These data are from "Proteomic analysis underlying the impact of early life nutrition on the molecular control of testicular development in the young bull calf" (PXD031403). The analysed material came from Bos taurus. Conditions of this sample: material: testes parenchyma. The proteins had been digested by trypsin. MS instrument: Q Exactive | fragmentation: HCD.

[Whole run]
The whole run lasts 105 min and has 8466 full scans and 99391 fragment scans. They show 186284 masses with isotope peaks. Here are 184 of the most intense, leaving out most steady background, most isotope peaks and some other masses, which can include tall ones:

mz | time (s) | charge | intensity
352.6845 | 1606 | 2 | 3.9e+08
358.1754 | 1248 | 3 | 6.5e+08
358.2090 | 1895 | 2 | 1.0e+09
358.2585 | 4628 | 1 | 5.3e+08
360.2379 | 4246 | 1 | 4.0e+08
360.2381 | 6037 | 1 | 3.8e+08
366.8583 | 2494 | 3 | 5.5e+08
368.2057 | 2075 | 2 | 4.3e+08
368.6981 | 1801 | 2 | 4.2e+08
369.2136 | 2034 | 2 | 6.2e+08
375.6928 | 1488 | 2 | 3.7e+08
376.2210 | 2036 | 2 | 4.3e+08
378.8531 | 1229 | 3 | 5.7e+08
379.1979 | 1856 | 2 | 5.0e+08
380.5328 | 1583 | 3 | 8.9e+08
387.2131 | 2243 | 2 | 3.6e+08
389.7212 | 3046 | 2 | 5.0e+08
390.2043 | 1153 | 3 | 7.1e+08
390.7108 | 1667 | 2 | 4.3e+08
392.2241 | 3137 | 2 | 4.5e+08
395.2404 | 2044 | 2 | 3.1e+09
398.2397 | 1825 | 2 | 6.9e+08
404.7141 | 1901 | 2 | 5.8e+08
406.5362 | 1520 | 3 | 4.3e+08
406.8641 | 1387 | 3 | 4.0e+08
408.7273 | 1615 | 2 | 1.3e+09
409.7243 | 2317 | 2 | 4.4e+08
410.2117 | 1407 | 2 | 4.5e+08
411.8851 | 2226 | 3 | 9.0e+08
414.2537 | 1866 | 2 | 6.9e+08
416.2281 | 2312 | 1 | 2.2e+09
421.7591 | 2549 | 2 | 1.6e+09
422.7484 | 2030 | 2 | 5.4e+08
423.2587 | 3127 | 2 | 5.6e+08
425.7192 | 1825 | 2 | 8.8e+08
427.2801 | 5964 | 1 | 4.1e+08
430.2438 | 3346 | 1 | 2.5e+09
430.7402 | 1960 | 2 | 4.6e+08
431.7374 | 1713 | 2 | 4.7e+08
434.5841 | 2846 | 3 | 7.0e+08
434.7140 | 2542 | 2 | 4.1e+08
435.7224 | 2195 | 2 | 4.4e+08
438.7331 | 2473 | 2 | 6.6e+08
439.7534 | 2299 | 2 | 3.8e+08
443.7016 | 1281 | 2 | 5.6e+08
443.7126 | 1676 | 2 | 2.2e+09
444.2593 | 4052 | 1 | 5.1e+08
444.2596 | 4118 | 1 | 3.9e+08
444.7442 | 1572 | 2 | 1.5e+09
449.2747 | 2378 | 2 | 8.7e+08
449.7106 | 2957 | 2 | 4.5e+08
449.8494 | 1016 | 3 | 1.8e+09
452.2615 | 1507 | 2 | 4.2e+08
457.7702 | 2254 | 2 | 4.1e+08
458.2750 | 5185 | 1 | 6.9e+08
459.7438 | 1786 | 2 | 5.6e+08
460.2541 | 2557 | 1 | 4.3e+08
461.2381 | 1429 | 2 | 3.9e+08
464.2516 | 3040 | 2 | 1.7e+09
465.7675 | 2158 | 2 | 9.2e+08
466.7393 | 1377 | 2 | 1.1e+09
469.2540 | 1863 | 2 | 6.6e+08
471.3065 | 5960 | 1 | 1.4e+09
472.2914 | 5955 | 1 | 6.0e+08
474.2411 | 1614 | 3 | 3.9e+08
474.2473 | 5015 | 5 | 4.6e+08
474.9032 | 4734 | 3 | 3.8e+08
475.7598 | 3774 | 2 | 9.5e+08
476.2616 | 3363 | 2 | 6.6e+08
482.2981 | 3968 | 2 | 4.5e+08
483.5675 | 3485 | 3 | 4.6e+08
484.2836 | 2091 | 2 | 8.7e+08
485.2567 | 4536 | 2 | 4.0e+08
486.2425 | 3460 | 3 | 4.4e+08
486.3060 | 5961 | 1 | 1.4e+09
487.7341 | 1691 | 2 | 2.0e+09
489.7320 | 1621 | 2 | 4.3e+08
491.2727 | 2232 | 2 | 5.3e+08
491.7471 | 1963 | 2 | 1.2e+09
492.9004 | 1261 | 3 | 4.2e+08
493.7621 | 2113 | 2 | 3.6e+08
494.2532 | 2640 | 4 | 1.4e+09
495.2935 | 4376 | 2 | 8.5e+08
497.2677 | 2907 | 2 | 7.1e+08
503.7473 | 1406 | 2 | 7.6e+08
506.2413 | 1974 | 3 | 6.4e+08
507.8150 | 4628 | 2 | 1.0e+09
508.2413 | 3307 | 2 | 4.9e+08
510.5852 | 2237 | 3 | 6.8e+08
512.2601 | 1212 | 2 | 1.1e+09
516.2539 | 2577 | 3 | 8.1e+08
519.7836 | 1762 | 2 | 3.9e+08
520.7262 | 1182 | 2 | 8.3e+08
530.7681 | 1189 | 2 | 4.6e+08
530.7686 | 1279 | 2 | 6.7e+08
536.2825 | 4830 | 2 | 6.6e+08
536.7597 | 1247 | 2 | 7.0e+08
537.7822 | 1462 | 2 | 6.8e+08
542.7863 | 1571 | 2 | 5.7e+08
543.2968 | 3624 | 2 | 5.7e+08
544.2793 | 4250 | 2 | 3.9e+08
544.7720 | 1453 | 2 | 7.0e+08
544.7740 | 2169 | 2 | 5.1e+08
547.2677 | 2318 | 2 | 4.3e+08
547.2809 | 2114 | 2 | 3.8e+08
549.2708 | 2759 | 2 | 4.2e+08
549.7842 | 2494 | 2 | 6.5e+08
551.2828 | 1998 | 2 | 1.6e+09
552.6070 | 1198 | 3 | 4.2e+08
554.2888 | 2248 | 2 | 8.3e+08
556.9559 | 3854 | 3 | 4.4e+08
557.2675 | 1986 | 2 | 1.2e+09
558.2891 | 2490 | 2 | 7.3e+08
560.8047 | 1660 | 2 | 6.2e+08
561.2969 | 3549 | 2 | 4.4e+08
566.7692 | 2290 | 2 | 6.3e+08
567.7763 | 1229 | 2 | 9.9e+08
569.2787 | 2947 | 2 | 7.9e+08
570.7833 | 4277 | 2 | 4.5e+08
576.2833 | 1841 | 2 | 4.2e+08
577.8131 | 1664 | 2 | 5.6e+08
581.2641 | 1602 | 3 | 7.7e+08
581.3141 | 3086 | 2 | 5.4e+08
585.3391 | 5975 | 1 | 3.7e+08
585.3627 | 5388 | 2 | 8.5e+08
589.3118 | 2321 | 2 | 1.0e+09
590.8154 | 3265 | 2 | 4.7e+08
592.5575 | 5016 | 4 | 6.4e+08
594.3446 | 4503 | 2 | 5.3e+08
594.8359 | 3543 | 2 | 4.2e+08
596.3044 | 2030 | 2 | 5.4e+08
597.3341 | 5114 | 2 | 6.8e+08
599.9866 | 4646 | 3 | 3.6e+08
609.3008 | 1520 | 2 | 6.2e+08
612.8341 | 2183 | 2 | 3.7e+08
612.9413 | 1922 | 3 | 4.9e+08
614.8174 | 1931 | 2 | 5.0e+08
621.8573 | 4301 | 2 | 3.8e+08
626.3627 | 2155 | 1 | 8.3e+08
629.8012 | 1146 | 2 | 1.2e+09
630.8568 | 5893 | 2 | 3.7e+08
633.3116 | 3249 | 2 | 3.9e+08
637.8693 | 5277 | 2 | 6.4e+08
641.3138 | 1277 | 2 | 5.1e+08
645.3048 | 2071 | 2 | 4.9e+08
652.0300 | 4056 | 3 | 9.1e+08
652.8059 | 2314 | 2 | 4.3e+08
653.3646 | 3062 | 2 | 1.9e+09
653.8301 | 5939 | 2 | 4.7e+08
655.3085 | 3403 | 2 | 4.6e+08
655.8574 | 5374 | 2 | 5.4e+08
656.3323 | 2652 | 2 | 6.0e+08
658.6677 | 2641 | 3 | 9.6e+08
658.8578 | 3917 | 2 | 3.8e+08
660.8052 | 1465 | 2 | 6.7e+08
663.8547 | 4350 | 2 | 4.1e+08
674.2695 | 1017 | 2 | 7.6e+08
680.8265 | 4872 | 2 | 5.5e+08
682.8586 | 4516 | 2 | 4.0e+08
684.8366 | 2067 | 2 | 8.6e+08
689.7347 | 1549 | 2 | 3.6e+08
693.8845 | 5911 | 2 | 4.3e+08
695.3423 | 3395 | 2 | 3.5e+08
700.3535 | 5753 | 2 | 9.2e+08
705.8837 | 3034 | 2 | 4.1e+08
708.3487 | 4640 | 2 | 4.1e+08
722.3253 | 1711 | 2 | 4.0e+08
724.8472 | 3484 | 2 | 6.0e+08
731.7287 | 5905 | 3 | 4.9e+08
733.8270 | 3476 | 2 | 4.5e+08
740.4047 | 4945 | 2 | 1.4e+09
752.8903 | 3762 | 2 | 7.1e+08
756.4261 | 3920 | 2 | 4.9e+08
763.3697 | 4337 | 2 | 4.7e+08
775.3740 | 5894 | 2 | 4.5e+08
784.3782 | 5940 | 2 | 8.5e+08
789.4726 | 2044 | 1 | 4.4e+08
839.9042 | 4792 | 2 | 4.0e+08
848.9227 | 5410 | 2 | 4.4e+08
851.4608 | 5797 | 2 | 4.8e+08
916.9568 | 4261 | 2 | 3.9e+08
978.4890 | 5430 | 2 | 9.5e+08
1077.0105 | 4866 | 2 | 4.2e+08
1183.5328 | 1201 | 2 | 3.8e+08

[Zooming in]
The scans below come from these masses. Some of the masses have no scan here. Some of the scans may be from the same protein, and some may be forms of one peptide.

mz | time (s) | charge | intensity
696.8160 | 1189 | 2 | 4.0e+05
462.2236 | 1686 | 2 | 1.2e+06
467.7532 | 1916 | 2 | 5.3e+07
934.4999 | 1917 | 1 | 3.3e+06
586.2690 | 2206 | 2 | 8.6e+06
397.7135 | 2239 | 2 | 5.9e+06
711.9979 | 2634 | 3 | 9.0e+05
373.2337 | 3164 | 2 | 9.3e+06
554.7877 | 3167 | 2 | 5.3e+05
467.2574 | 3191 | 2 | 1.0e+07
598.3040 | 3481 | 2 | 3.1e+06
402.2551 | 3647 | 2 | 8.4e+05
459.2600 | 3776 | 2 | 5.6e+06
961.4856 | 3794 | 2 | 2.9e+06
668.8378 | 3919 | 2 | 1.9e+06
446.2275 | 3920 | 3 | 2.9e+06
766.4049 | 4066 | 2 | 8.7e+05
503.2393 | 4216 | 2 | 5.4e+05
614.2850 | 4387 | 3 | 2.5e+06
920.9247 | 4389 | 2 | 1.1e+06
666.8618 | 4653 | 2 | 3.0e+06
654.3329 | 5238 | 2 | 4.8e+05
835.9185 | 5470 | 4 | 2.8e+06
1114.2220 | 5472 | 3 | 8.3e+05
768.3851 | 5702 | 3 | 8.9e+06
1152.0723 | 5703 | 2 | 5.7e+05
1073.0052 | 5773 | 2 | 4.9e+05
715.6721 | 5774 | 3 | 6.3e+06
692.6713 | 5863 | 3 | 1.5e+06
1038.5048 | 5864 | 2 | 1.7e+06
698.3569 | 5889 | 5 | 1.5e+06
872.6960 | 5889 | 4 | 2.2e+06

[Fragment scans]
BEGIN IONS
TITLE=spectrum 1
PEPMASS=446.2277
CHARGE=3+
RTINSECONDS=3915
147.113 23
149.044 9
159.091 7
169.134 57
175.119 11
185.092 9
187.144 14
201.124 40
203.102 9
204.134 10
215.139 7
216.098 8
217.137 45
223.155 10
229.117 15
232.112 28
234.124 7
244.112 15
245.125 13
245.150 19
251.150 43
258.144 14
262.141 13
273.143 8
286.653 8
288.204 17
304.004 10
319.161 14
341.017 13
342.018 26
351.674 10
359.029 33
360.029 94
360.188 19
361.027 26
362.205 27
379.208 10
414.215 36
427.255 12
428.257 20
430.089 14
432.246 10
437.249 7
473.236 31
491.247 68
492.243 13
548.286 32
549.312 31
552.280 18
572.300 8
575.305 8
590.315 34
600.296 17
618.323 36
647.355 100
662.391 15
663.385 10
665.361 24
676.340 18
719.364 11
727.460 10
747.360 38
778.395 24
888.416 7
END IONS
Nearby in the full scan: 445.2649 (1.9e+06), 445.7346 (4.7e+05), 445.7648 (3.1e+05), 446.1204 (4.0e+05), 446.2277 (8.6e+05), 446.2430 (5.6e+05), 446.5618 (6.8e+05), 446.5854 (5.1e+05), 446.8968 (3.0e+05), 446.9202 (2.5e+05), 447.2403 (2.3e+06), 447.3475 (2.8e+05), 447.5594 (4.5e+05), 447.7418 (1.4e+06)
Interpretation: LHYWFVESQK
Posterior probability: 0.99
Close rivals: none
Source protein: Lysosomal protective protein (CTSA, Q3MI05)
Ion assignments:
  147.113 y1
  362.205 y3
  491.247 y4
  590.315 y5
  251.150 b2
  414.215 b3
  600.296 b4
  747.360 b5
  258.144 y2-NH3
  473.236 y4-H2O
  572.300 y5-H2O
  286.653 y5-H2O²⁺
  719.364 y6-H2O
  360.188 y6-H2O²⁺
  223.155 a2
  159.091 immonium W

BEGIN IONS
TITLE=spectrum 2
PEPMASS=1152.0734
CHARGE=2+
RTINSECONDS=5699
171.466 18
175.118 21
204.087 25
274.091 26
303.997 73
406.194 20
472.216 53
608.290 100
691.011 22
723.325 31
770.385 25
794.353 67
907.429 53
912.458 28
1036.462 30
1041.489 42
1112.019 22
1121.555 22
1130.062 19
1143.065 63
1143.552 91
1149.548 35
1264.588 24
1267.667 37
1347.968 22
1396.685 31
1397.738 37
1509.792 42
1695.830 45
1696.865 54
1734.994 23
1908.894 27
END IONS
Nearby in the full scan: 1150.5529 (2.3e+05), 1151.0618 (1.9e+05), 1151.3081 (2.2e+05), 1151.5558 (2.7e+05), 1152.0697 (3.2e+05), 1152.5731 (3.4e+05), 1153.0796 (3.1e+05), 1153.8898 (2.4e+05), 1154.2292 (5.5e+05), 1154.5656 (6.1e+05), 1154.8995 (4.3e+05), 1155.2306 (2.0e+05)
Interpretation: AREDAQVAAEILEIADTTSGDK
Posterior probability: 0.99
Close rivals: none
Source protein: Annexin A6 (ANXA6, P79134)
Ion assignments:
  406.194 y4
  608.290 y6
  723.325 y7
  794.353 y8
  907.429 y9
  1036.462 y10
  1149.548 y11
  472.216 b4
  770.385 b7
  912.458 b9
  1041.489 b10
  1267.667 b12
  1396.685 b13
  1509.792 b14
  1695.830 b16
  1143.065 prec-H2O²⁺
  1143.552 prec-NH3²⁺

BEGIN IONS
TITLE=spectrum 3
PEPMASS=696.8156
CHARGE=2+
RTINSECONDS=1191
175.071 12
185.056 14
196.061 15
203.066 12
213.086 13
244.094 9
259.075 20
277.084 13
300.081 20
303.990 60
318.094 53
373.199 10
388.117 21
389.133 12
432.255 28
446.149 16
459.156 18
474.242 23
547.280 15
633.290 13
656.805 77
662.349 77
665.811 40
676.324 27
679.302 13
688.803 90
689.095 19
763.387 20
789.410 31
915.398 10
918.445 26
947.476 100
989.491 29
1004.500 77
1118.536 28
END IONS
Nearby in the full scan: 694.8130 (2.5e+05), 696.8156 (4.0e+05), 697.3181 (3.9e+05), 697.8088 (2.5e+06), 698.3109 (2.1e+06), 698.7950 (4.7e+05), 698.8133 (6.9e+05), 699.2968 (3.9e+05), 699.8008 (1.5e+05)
Interpretation: DSDAGPSTPTTSTR
Posterior probability: 0.90
Close rivals: none
Source protein: SWI/SNF-related matrix-associated actin-dependent regulator of chromatin subfamily A member 4 (SMARCA4, A7Z019)
Ion assignments:
  662.349 y6
  763.387 y7
  947.476 y9
  474.242 y9²⁺
  1004.500 y10
  203.066 b2
  318.094 b3
  389.133 b4
  446.149 b5
  547.280 y5-H2O
  373.199 y7-H2O²⁺
  185.056 b2-H2O
  300.081 b3-H2O
  175.071 a2
  244.094 int(DAG)

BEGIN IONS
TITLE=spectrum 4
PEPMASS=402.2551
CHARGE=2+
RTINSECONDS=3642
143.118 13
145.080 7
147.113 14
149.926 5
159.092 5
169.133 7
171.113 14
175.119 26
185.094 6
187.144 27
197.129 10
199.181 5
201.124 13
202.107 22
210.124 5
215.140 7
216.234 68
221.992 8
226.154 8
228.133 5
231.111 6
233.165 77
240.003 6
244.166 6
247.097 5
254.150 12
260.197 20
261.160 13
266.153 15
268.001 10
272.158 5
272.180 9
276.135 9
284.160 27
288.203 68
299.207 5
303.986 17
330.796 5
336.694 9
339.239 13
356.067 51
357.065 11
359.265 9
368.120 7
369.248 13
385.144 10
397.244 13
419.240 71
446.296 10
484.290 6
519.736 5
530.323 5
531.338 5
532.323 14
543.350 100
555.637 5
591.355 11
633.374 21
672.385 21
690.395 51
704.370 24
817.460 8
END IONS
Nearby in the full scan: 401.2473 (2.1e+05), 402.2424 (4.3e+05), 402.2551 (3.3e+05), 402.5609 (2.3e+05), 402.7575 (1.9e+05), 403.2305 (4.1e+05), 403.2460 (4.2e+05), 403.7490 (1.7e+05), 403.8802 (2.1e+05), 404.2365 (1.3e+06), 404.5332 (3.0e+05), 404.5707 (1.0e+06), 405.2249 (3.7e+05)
Interpretation: IFPSVIK
Posterior probability: 0.98
Close rivals: none
Source protein: E3 ubiquitin-protein ligase (UBR1, E1BIW0)
Ion assignments:
  147.113 y1
  260.197 y2
  359.265 y3
  446.296 y4
  543.350 y5
  272.180 y5²⁺
  261.160 b2
  215.140 y4-NH3²⁺
  233.165 a2
  284.160 int(PSV)
  397.244 int(PSVI)
Probable second peptide in the scan: LGTLPFR (2+, m/z 402.24): b2 171.113, y1 175.119, b3 272.158, y3 419.240, y4 532.323, y5 633.374, y6 690.395

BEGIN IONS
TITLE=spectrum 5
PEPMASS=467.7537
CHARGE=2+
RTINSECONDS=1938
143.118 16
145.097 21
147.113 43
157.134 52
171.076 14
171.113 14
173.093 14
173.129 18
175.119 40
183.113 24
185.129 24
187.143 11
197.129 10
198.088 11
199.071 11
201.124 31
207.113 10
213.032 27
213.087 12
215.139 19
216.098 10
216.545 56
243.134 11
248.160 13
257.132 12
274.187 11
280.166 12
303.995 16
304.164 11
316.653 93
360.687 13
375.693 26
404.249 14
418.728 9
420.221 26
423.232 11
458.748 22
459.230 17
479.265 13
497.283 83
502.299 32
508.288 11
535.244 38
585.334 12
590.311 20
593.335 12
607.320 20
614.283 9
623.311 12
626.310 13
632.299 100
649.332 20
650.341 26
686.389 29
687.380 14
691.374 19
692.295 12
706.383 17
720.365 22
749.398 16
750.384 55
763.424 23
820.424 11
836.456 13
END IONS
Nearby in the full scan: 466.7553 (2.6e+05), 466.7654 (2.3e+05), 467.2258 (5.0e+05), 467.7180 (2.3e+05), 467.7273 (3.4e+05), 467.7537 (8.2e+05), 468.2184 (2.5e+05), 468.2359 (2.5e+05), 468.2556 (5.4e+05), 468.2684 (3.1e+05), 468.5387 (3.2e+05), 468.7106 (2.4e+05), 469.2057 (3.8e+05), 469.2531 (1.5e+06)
Interpretation: ALTM(+15.99)EVVR
Posterior probability: 0.98
Close rivals: none
Source protein: NF-kappa-B inhibitor alpha (NFKBIA, Q8WNW7)
Ion assignments:
  175.119 y1
  274.187 y2
  502.299 y4
  649.332 y5
  750.384 y6
  375.693 y6²⁺
  185.129 b2
  585.334 y5-CH4SO
  686.389 y6-CH4SO
  423.232 y7-H2O²⁺
  157.134 a2
  458.748 prec-H2O²⁺

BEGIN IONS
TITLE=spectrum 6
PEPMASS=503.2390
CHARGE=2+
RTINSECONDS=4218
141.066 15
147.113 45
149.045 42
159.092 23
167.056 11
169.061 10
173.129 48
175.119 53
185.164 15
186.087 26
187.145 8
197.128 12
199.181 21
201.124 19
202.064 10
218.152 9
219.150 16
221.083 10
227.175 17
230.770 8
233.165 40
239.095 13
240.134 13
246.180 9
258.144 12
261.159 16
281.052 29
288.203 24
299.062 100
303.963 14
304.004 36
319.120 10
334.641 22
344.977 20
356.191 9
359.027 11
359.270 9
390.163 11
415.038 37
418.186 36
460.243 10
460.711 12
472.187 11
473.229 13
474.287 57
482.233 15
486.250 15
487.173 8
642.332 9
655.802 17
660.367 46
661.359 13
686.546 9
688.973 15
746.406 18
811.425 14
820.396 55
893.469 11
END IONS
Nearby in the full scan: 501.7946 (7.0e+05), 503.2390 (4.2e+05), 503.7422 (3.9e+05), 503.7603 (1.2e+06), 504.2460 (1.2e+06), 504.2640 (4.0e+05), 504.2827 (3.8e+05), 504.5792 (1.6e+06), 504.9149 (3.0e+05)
Interpretation: ANC(+57.02)WWLR
Posterior probability: 0.99
Close rivals: none
Source protein: Bifunctional purine biosynthesis protein ATIC (ATIC, Q0VCK0)
Ion assignments:
  175.119 y1
  288.203 y2
  474.287 y3
  660.367 y4
  820.396 y5
  186.087 b2
  169.061 b2-NH3
  486.250 int(WWL)
  159.092 immonium W

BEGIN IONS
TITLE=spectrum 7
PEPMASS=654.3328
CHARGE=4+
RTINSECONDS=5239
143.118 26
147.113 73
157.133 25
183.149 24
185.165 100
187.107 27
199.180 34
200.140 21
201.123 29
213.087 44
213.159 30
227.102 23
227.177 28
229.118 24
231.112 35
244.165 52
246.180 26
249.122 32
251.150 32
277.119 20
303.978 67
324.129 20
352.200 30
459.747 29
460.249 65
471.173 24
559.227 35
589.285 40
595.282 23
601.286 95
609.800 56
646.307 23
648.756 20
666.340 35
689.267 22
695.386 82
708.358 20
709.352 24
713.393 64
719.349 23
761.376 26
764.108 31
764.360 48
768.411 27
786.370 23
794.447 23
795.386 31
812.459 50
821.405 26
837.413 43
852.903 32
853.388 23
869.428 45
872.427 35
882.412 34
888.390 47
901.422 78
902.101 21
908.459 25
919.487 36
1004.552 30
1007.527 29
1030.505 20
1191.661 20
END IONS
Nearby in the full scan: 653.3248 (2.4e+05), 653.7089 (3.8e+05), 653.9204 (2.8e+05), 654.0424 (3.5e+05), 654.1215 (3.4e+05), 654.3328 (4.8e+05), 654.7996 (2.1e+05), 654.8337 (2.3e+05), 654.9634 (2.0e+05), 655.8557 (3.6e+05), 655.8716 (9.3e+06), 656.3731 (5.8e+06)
Interpretation: unassigned

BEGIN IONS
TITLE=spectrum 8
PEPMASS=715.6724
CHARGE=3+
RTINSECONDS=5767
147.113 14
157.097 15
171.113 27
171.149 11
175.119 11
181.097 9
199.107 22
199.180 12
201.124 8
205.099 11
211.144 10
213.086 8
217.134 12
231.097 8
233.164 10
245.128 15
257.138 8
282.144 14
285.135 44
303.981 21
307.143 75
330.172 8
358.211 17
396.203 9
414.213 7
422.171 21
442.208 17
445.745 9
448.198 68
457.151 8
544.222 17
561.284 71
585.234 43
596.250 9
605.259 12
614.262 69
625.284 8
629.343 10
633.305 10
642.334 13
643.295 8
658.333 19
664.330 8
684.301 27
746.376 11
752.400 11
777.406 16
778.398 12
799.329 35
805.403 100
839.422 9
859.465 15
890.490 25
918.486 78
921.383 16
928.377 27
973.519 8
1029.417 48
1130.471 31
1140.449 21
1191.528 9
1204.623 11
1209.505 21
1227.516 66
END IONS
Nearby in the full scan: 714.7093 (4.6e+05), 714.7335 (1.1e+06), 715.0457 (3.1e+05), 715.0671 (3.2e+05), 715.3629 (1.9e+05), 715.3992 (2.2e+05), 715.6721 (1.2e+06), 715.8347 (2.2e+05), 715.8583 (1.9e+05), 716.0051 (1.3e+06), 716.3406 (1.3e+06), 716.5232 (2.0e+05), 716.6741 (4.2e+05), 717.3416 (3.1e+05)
Interpretation: FHYLPFLPTTEDVYDC(+57.02)K
Posterior probability: 0.99
Close rivals: none
Source protein: Major histocompatibility complex, class II, DR alpha (BOLA-DRA, F6QPB9)
Ion assignments:
  147.113 y1
  307.143 y2
  422.171 y3
  585.234 y4
  684.301 y5
  799.329 y6
  928.377 y7
  1029.417 y8
  1130.471 y9
  1227.516 y10
  614.262 y10²⁺
  285.135 b2
  448.198 b3
  561.284 b4
  658.333 b5
  805.403 b6
  918.486 b7
  1209.505 y10-H2O
  605.259 y10-H2O²⁺
  257.138 a2
  777.406 a6
  890.490 a7
  171.113 int(PT-CO)
  181.097 int(PT-H2O)
  199.107 int(PT)
  211.144 int(LP)
  213.086 int(TE-H2O)
  217.134 int(PF-CO)
  231.097 int(TE)
  245.128 int(PF)
  358.211 int(LPF)
  414.213 int(HYL)
  544.222 int(PTTED)
  643.295 int(PTTEDV)

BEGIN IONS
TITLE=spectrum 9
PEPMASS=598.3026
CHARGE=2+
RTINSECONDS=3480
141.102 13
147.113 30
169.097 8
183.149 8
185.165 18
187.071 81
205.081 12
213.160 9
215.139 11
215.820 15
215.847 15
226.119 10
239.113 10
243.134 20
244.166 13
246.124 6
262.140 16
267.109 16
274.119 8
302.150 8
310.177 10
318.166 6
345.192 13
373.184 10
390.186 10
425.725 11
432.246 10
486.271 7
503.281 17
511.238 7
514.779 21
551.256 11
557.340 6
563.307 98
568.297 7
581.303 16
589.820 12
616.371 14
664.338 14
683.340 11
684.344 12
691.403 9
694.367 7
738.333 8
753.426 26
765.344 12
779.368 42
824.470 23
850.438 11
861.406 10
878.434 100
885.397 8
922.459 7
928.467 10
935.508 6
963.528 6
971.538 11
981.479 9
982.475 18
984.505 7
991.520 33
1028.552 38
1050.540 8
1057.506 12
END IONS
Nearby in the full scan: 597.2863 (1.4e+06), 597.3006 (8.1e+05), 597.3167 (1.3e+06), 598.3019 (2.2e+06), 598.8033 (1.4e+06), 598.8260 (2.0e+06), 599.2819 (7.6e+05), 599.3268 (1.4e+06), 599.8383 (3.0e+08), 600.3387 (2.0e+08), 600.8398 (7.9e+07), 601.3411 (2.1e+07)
Interpretation: unassigned

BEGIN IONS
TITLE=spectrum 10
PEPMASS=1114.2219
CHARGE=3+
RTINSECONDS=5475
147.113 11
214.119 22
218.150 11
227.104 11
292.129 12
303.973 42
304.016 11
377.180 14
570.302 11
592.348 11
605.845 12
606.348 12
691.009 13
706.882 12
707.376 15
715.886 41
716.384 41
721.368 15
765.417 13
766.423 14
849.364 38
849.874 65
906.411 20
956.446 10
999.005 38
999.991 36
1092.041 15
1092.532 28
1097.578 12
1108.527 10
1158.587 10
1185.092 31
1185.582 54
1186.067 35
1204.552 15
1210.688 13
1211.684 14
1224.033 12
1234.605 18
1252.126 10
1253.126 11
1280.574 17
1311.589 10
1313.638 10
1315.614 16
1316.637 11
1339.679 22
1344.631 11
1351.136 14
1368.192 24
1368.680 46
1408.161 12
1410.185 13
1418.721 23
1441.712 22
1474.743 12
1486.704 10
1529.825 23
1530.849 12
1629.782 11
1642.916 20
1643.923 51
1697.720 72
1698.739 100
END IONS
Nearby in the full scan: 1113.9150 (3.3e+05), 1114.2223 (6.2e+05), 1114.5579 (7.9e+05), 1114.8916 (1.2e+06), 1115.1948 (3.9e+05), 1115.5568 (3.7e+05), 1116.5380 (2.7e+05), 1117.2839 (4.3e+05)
Interpretation: VNYQTGPIVWGEPGTNGQHAFYQLIHQGTK
Posterior probability: 0.90
Close rivals: none
Source protein: Glucose-6-phosphate isomerase (GPI, Q3ZBD7)
Ion assignments:
  147.113 y1
  570.302 y5
  999.005 y18²⁺
  1092.041 y20²⁺
  1185.092 y21²⁺
  1234.605 y22²⁺
  1339.679 y24²⁺
  1368.192 y25²⁺
  1418.721 y26²⁺
  214.119 b2
  377.180 b3
  1158.587 b10
  1441.712 b13
  1410.185 y26-NH3²⁺

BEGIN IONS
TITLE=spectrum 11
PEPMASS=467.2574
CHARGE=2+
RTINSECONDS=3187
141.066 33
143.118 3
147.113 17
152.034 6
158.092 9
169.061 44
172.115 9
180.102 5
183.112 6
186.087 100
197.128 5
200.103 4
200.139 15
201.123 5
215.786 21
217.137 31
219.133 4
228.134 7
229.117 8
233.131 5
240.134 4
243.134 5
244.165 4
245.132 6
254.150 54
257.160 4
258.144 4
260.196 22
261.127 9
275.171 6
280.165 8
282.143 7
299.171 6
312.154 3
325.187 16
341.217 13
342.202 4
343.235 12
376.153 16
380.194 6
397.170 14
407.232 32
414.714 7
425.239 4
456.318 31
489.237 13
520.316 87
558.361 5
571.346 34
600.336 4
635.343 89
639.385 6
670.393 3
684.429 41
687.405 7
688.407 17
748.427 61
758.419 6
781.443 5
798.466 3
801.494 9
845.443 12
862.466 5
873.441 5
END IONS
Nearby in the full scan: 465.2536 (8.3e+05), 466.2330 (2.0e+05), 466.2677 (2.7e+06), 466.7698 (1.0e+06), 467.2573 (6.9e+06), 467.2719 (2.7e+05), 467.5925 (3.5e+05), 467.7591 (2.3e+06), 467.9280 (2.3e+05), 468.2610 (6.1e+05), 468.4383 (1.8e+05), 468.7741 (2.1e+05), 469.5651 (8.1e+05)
Interpretation: ANLDIM(+15.99)IK
Posterior probability: 0.99
Close rivals: none
Source protein: Major histocompatibility complex, class II, DR alpha (BOLA-DRA, F6QPB9)
Ion assignments:
  147.113 y1
  260.196 y2
  407.232 y3
  520.316 y4
  635.343 y5
  748.427 y6
  862.466 y7
  186.087 b2
  299.171 b3
  343.235 y3-CH4SO
  456.318 y4-CH4SO
  571.346 y5-CH4SO
  684.429 y6-CH4SO
  798.466 y7-CH4SO
  845.443 y7-NH3
  169.061 b2-NH3
  282.143 b3-NH3
  397.170 b4-NH3
  158.092 a2
  200.139 int(NL-CO)
  201.123 int(LD-CO)
  228.134 int(NL)
  229.117 int(LD)
  233.131 int(IM(+15.99)-CO)
  261.127 int(IM(+15.99))
  342.202 int(LDI)
  376.153 int(DIM(+15.99))
  489.237 int(LDIM(+15.99))

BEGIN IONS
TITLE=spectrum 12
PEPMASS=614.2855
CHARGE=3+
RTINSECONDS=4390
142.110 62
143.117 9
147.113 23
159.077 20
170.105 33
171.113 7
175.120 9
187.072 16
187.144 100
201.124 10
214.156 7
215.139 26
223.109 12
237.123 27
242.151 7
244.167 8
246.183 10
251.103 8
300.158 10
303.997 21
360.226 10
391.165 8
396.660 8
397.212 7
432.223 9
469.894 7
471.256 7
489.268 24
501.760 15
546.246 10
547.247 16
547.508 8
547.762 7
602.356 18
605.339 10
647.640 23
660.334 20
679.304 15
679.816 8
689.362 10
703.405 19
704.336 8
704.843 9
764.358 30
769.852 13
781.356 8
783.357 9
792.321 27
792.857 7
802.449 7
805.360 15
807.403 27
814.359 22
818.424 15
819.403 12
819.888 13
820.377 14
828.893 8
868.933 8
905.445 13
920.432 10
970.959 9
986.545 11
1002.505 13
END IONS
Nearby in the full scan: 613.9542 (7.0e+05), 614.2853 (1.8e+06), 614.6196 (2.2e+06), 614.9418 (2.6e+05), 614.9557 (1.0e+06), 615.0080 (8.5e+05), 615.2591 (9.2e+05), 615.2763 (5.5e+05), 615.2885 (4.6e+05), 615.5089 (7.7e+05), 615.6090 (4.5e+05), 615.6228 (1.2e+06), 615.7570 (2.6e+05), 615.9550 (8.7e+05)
Interpretation: HHGDVMDLQFLDQER as its M+1 isotope
Posterior probability: 0.90
Close rivals: none
Source protein: Nucleoporin 43 (NUP43, A0AAA9S719)
Ion assignments:
  175.120 y1
  432.223 y3
  547.247 y4
  660.334 y5
  807.403 y6
  546.246 b5
  792.321 b7
  396.660 b7²⁺
  920.432 prec²⁺

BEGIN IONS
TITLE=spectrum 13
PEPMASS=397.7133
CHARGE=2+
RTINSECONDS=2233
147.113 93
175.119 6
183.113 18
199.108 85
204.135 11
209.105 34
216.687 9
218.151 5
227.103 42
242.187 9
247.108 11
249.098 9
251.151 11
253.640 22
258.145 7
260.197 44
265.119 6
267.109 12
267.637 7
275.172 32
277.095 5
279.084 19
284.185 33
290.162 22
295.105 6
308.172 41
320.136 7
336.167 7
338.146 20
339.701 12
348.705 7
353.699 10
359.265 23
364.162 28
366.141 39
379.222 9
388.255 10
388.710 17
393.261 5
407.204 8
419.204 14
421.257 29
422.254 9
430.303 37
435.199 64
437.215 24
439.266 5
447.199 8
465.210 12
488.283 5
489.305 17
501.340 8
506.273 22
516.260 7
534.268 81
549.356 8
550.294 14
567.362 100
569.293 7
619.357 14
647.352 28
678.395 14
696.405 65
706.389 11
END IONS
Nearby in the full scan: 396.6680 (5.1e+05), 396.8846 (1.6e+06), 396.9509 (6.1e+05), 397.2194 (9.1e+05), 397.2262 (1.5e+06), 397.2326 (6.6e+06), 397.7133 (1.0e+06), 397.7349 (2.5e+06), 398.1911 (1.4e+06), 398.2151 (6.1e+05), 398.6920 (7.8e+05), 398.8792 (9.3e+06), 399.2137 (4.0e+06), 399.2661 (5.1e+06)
Interpretation: unidentified

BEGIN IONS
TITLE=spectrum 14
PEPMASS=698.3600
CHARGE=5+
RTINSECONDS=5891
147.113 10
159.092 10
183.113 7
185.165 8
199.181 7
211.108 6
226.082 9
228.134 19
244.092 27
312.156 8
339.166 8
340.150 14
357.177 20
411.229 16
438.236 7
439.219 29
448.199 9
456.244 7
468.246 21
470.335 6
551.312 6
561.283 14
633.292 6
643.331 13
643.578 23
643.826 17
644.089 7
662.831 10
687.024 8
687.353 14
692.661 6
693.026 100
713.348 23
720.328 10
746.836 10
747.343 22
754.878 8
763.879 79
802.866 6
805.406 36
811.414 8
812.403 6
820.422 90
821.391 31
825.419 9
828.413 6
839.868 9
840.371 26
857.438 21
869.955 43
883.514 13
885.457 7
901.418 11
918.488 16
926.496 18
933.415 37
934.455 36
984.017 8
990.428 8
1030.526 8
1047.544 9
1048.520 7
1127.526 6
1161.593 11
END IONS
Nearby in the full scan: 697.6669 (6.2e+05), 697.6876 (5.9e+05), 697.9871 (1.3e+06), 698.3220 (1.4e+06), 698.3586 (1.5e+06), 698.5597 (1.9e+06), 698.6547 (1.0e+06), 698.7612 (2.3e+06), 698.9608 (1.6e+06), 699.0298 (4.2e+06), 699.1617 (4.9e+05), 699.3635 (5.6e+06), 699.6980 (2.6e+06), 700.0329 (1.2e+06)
Compared with scan 8, this peptide measures about 1342.77 Da heavier. The peaks in common include that scan's b3, b4, b6, b7 and y1.
Interpretation: FHYLPFLPTTEDVYDC(+57.02)KVEHLGLNEPLLK
Posterior probability: 0.90
Close rivals: none
Source protein: Major histocompatibility complex, class II, DR alpha (BOLA-DRA, F6QPB9)
Ion assignments:
  147.113 y1
  470.335 y4
  643.331 y16³⁺
  857.438 y22³⁺
  448.199 b3
  561.283 b4
  805.406 b6
  918.488 b7
Probable second peptide in the scan: QDIVLTTYNILTHDYGTK (3+, m/z 699.03): b2 244.092, b3 357.177, b4 456.244, y4 468.246, y6 720.328, y9 1047.544, y10 1161.593

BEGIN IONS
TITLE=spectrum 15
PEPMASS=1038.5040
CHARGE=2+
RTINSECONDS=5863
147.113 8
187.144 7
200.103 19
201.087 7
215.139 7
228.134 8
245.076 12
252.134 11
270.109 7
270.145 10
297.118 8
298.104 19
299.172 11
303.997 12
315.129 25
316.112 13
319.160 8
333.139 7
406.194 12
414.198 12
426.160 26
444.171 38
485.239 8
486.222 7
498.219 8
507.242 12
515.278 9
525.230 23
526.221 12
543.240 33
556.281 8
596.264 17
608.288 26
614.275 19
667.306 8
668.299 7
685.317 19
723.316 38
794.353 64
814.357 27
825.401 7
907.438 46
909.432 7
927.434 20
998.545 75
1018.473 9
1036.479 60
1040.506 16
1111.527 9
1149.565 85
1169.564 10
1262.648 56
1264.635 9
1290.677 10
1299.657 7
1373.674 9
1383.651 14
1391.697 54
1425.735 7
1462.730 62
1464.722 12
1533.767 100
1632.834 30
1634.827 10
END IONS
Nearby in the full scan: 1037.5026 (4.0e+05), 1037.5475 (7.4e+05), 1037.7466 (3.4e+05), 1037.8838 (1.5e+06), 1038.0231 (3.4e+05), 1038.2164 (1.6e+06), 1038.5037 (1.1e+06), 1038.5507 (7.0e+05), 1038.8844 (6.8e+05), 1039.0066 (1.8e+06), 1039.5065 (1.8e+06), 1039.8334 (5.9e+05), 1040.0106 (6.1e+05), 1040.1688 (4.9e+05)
Against scan 2, the neutral mass is about 227.14 Da lighter. The peaks in common include that scan's y4, y6, y7, y8, y9, y10 and y11. Moved by the same mass: that scan's b4 to 245.076 (b2 here), b7 to 543.240 (b5 here), b9 to 685.317 (b7 here), b10 to 814.357 (b8 here), b13 to 1169.564 (b11 here).
Interpretation: EDAQVAAEILEIADTTSGDK
Posterior probability: 0.99
Close rivals: none
Source protein: Annexin A6 (ANXA6, P79134)
Ion assignments:
  147.113 y1
  319.160 y3
  406.194 y4
  507.242 y5
  608.288 y6
  723.316 y7
  794.353 y8
  907.438 y9
  1036.479 y10
  1149.565 y11
  1262.648 y12
  1391.697 y13
  1462.730 y14
  1533.767 y15
  1632.834 y16
  245.076 b2
  316.112 b3
  444.171 b4
  543.240 b5
  614.275 b6
  685.317 b7
  814.357 b8
  927.434 b9
  1169.564 b11
  1018.473 y10-H2O
  1373.674 y13-H2O
  298.104 b3-H2O
  426.160 b4-H2O
  525.230 b5-H2O
  526.221 b5-NH3
  596.264 b6-H2O
  667.306 b7-H2O
  909.432 b9-H2O
  1264.635 b12-H2O
  200.103 int(AQ)
  201.087 int(AE)
  228.134 int(QV)
  299.172 int(AQV)
  315.129 int(DAQ)
  414.198 int(DAQV)

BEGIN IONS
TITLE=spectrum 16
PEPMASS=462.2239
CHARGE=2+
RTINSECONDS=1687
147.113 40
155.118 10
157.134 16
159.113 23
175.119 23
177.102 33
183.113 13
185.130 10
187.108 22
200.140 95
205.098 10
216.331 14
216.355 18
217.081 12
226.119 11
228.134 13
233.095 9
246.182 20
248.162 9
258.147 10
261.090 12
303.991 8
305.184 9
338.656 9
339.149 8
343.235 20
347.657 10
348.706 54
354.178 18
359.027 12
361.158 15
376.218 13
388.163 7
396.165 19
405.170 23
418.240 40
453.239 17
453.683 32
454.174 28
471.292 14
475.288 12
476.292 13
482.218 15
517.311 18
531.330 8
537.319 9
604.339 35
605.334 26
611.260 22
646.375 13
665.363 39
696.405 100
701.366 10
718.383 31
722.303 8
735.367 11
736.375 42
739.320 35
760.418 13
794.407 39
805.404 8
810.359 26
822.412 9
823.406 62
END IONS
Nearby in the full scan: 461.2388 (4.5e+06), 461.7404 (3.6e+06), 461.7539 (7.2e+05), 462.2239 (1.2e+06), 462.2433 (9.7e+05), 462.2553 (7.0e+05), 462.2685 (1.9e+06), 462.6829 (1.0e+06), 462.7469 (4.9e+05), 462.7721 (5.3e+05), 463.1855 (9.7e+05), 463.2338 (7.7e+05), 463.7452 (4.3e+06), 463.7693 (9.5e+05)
Interpretation: LAQEC(+57.02)FR
Posterior probability: 0.90
Close rivals: none
Source protein: Negative regulator of ubiquitin like proteins 1 (NUB1, A0ABI0NXB6)
Ion assignments:
  175.119 y1
  482.218 y3
  611.260 y4
  739.320 y5
  810.359 y6
  185.130 b2
  361.158 y5-H2O²⁺
  157.134 a2
Probable second peptide in the scan: VSMEVAASK (2+, m/z 461.24): y1 147.113, b2 187.108, y3 305.184, y4 376.218, y5 475.288, y7 735.367

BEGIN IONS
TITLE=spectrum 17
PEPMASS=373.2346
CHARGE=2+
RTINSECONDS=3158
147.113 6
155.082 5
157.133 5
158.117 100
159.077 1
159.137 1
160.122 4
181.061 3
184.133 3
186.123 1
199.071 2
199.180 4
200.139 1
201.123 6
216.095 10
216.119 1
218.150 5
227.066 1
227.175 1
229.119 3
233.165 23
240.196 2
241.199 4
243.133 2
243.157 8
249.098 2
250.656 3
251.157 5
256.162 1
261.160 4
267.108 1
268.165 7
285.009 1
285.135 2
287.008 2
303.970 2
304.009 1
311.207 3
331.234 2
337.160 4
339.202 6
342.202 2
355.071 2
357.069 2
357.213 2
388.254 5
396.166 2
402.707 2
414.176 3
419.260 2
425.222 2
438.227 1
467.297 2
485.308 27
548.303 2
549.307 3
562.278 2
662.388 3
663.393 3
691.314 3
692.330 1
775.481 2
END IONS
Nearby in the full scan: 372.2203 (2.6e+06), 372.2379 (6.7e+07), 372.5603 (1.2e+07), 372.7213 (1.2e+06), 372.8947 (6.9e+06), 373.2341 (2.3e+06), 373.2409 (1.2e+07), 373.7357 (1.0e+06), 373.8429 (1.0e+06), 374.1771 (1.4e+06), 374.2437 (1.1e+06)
Interpretation: FLPGLAK
Posterior probability: 0.99
Close rivals: none
Source protein: Lysosomal protective protein (CTSA, Q3MI05)
Ion assignments:
  147.113 y1
  218.150 y2
  331.234 y3
  388.254 y4
  485.308 y5
  243.157 y5²⁺
  261.160 b2
  200.139 y2-H2O
  201.123 y2-NH3
  233.165 a2
  268.165 int(LPG)
  339.202 int(PGLA)

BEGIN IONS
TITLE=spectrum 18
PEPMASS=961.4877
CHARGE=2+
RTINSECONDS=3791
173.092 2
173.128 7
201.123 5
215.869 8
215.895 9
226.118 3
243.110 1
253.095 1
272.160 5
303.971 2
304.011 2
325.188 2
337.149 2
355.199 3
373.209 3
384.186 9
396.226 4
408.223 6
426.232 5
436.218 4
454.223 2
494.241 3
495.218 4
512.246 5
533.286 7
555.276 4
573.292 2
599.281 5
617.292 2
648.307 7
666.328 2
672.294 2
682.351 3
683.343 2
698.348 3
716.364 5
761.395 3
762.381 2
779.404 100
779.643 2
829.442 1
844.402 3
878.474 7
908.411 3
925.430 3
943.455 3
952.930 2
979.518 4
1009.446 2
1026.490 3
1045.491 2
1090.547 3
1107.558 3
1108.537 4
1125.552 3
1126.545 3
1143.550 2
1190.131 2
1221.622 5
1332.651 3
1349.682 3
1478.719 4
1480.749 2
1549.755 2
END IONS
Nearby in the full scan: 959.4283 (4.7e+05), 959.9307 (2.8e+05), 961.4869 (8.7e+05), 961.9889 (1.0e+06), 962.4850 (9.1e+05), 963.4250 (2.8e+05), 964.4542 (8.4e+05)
Interpretation: SIATAEQNQTVPGIQHDL
Posterior probability: 0.99
Close rivals: none
Source protein: Steroid receptor RNA activator 1 (SRA1, Q2HJF6)
Ion assignments:
  384.186 y3
  512.246 y4
  682.351 y6
  779.404 y7
  878.474 y8
  979.518 y9
  1221.622 y11
  1349.682 y12
  1478.719 y13
  1549.755 y14
  201.123 b2
  272.160 b3
  373.209 b4
  573.292 b6
  943.455 b9
  1143.550 b11
  494.241 y4-H2O
  495.218 y4-NH3
  761.395 y7-H2O
  762.381 y7-NH3
  1090.547 y10-NH3
  1332.651 y12-NH3
  355.199 b4-H2O
  426.232 b5-H2O
  555.276 b6-H2O
  683.343 b7-H2O
  925.430 b9-H2O
  1026.490 b10-H2O
  1125.552 b11-H2O
  1126.545 b11-NH3
  173.128 a2
  173.092 int(AT)
  243.110 int(QN)
  253.095 int(HD)
  396.226 int(PGIQ)
  533.286 int(PGIQH)
  648.307 int(PGIQHD)

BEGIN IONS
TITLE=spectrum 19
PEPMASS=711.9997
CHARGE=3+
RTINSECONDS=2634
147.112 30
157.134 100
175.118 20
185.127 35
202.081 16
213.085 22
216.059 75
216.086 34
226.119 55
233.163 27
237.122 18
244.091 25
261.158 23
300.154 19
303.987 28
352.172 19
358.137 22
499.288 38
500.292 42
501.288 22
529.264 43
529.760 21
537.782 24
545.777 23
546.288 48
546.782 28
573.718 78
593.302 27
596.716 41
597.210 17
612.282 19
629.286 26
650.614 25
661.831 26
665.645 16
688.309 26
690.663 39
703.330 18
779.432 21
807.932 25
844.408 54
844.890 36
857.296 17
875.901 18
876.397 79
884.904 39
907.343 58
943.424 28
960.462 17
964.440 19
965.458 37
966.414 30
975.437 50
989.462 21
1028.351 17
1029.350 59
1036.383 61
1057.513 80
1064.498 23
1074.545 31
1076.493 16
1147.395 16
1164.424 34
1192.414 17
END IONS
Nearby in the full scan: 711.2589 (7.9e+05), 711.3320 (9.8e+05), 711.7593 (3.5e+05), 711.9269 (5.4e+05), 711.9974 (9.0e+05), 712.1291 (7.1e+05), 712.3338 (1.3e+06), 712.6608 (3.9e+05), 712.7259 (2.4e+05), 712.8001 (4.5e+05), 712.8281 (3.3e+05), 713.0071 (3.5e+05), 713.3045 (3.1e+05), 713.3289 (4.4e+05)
Interpretation: ALDM(+15.99)SYDHKPEDEVELAR
Posterior probability: 0.90
Close rivals: none
Source protein: Protein phosphatase 1G (PPM1G, P79126)
Ion assignments:
  175.118 y1
  960.462 y8
  1057.513 y9
  529.264 y9²⁺
  593.302 y10²⁺
  661.831 y11²⁺
  844.408 y14²⁺
  612.282 y15³⁺
  975.437 y16²⁺
  688.309 y17³⁺
  185.127 b2
  300.154 b3
  943.424 y8-NH3
  966.414 y16-H2O²⁺
  157.134 a2
  690.663 prec-CH4SO³⁺

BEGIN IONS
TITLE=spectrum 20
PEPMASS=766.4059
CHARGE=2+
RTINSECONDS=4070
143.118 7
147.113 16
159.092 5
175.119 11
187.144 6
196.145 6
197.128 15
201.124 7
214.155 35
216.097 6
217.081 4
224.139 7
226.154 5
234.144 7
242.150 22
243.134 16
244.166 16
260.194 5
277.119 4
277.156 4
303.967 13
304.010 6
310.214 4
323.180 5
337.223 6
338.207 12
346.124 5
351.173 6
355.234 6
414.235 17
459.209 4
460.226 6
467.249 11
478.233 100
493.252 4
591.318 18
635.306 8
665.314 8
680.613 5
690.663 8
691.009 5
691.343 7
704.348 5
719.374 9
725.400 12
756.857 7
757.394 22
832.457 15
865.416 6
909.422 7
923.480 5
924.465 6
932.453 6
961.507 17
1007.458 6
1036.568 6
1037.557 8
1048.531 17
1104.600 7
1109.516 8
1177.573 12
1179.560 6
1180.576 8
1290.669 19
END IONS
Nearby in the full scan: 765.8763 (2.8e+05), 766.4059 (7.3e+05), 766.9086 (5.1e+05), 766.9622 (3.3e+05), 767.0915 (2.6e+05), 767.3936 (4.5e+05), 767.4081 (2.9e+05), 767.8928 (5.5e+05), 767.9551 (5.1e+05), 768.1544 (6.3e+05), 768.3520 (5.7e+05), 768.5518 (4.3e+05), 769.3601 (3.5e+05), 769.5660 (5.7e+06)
Interpretation: QILESELQIPM(+15.99)SK
Posterior probability: 0.99
Close rivals: none
Source protein: FAS-associated factor 1 (FAF1, Q29RM7)
Ion assignments:
  147.113 y1
  234.144 y2
  478.233 y4
  591.318 y5
  719.374 y6
  832.457 y7
  961.507 y8
  1048.531 y9
  1177.573 y10
  1290.669 y11
  242.150 b2
  355.234 b3
  414.235 y4-CH4SO
  460.226 y4-H2O
  224.139 b2-H2O
  337.223 b3-H2O
  338.207 b3-NH3
  467.249 b4-NH3
  923.480 b8-H2O
  924.465 b8-NH3
  1036.568 b9-H2O
  1037.557 b9-NH3
  214.155 a2
  757.394 prec-H2O²⁺
  217.081 int(ES)
  243.134 int(LE)
  346.124 int(ESE)
  459.209 int(LESE)

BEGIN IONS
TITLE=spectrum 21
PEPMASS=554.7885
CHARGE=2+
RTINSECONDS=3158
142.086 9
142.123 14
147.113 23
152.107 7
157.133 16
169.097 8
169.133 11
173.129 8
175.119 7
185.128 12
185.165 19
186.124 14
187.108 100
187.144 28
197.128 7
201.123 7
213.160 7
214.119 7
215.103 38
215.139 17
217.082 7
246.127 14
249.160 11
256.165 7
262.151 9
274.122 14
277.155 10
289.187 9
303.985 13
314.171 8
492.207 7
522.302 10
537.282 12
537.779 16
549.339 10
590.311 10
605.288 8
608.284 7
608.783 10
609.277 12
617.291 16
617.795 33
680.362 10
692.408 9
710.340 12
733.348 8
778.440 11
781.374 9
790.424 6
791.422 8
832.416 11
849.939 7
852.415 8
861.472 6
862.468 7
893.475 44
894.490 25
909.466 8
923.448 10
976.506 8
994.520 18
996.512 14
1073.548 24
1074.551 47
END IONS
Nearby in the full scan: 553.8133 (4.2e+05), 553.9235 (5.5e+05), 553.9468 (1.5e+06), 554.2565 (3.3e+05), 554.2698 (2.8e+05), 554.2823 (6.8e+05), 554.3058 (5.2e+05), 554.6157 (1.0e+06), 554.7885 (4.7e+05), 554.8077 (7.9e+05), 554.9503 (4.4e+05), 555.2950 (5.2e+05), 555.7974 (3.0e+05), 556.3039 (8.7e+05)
Interpretation: YLVQLDDSR
Posterior probability: 0.90
Close rivals: none
Source protein: WD repeat-containing protein 41 (WDR41, Q0VBY5)
Ion assignments:
  175.119 y1
  262.151 y2
  492.207 y4
  605.288 y5
  733.348 y6
  832.416 y7
  277.155 b2
  249.160 a2
Probable second peptide in the scan: DVVIC(+57.02)PDASLEDAKK (3+, m/z 553.95): y1 147.113, b2 215.103, b3 314.171, y5 590.311, y8 861.472, y10 1073.548

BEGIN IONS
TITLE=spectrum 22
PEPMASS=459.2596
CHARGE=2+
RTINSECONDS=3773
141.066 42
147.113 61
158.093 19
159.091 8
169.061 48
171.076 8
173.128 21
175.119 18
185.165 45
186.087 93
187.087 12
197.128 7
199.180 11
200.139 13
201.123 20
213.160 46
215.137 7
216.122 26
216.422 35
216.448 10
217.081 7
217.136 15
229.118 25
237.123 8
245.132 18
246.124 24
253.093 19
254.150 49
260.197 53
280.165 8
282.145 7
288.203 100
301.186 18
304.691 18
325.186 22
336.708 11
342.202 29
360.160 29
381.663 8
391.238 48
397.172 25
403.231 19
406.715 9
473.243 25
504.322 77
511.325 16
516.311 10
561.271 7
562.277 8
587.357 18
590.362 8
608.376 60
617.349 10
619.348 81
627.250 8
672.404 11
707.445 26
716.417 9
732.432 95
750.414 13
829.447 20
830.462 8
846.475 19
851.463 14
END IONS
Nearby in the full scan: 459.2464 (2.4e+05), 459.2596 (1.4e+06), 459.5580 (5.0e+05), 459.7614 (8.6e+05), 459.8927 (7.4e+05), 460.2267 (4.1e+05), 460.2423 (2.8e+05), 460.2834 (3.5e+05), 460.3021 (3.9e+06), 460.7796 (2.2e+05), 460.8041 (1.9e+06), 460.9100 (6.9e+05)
Against scan 11, the neutral mass is about 16.00 Da lighter. Shared peaks include that scan's b2, y1 and y2. Moved by the same mass: scan 11's y3 to 391.238, y4 to 504.322, y5 to 619.348, y6 to 732.432, y7 to 846.475.
Interpretation: ANLDIMIK
Posterior probability: 0.99
Close rivals: none
Source protein: Major histocompatibility complex, class II, DR alpha (BOLA-DRA, F6QPB9)
Ion assignments:
  147.113 y1
  260.197 y2
  391.238 y3
  504.322 y4
  619.348 y5
  732.432 y6
  846.475 y7
  186.087 b2
  829.447 y7-NH3
  169.061 b2-NH3
  282.145 b3-NH3
  397.172 b4-NH3
  158.093 a2
  342.202 int(LDI)
  360.160 int(DIM)
  473.243 int(LDIM)
Probable second peptide in the scan: SWDHTYALDIR (3+, m/z 459.56): y1 175.119, y2 288.203, y3 403.231, y4 516.311, b5 627.250, y6 750.414, y7 851.463

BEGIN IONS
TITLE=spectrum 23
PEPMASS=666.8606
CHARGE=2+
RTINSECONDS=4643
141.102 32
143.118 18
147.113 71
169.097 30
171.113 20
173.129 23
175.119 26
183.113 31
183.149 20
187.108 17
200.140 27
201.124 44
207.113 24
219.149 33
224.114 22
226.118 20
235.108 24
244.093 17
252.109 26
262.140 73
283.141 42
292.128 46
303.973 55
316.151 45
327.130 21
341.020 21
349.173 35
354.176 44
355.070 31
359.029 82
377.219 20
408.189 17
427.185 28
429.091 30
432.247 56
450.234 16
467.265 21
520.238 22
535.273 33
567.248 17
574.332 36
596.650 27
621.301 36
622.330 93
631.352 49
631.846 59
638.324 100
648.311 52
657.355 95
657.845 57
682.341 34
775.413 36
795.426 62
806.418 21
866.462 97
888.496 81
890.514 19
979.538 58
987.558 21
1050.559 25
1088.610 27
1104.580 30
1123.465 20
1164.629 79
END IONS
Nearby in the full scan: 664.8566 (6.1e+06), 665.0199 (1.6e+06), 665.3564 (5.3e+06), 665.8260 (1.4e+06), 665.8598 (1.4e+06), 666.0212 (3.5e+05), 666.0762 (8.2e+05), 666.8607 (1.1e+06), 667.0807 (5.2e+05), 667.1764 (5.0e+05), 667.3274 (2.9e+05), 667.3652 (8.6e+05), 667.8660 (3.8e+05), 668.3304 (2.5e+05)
Interpretation: APGQLALFSVSDK
Posterior probability: 0.99
Close rivals: none
Source protein: Bifunctional purine biosynthesis protein ATIC (ATIC, Q0VCK0)
Ion assignments:
  147.113 y1
  262.140 y2
  349.173 y3
  535.273 y5
  682.341 y6
  795.426 y7
  866.462 y8
  979.538 y9
  1164.629 y11
  169.097 b2
  226.118 b3
  354.176 b4
  467.265 b5
  450.234 b5-NH3
  141.102 a2
  283.141 int(PGQ)

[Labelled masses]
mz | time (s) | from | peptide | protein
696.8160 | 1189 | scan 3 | DSDAGPSTPTTSTR | SMARCA4
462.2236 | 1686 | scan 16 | LAQEC(+57.02)FR | NUB1
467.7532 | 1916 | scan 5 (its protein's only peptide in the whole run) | ALTM(+15.99)EVVR | NFKBIA (rests on one peptide)
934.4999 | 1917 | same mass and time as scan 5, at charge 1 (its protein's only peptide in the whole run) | ALTM(+15.99)EVVR | NFKBIA (rests on one peptide)
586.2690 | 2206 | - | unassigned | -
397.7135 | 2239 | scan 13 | unassigned | -
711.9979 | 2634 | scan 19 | ALDM(+15.99)SYDHKPEDEVELAR | PPM1G
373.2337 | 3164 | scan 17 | FLPGLAK | CTSA
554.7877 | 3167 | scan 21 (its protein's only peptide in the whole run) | YLVQLDDSR | WDR41 (rests on one peptide)
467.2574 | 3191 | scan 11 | ANLDIM(+15.99)IK | BOLA-DRA
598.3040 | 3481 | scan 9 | unassigned | -
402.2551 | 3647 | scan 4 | IFPSVIK | UBR1
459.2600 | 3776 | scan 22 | ANLDIMIK | BOLA-DRA
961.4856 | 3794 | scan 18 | SIATAEQNQTVPGIQHDL | SRA1
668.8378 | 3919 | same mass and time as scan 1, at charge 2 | LHYWFVESQK | CTSA
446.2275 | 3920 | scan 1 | LHYWFVESQK | CTSA
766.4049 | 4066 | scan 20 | QILESELQIPM(+15.99)SK | FAF1
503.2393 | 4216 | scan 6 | ANC(+57.02)WWLR | ATIC
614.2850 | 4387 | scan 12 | HHGDVMDLQFLDQER as its M+1 isotope | NUP43
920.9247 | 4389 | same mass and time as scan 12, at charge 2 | HHGDVMDLQFLDQER as its M+1 isotope | NUP43
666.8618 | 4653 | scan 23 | APGQLALFSVSDK | ATIC
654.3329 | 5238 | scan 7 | unassigned | -
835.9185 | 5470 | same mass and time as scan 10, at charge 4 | VNYQTGPIVWGEPGTNGQHAFYQLIHQGTK | GPI
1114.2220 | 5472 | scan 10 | VNYQTGPIVWGEPGTNGQHAFYQLIHQGTK | GPI
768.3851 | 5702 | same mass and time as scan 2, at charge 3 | AREDAQVAAEILEIADTTSGDK | ANXA6
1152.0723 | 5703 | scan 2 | AREDAQVAAEILEIADTTSGDK | ANXA6
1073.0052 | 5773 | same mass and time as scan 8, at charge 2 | FHYLPFLPTTEDVYDC(+57.02)K | BOLA-DRA
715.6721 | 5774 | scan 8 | FHYLPFLPTTEDVYDC(+57.02)K | BOLA-DRA
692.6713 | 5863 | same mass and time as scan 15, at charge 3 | EDAQVAAEILEIADTTSGDK | ANXA6
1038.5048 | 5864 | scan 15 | EDAQVAAEILEIADTTSGDK | ANXA6
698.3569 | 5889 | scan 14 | FHYLPFLPTTEDVYDC(+57.02)KVEHLGLNEPLLK | BOLA-DRA
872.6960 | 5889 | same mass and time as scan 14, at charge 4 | FHYLPFLPTTEDVYDC(+57.02)KVEHLGLNEPLLK | BOLA-DRA

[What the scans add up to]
- Scans 1 and 17: 2 peptides of Lysosomal protective protein (CTSA, Q3MI05). These scans cover residues 36-42 and 61-70 of its 479 residues.
- Scans 2 and 15: 2 peptides of Annexin A6 (ANXA6, P79134). These scans cover residues 519-540 of its 673 residues.
- Scans 6 and 23: 2 peptides of Bifunctional purine biosynthesis protein ATIC (ATIC, Q0VCK0). These scans cover residues 2-14 and 462-468 of its 592 residues.
- Scans 8, 11, 14 and 22: 3 peptides of Major histocompatibility complex, class II, DR alpha (BOLA-DRA, F6QPB9). These scans cover residues 110-117 and 190-218 of its 271 residues.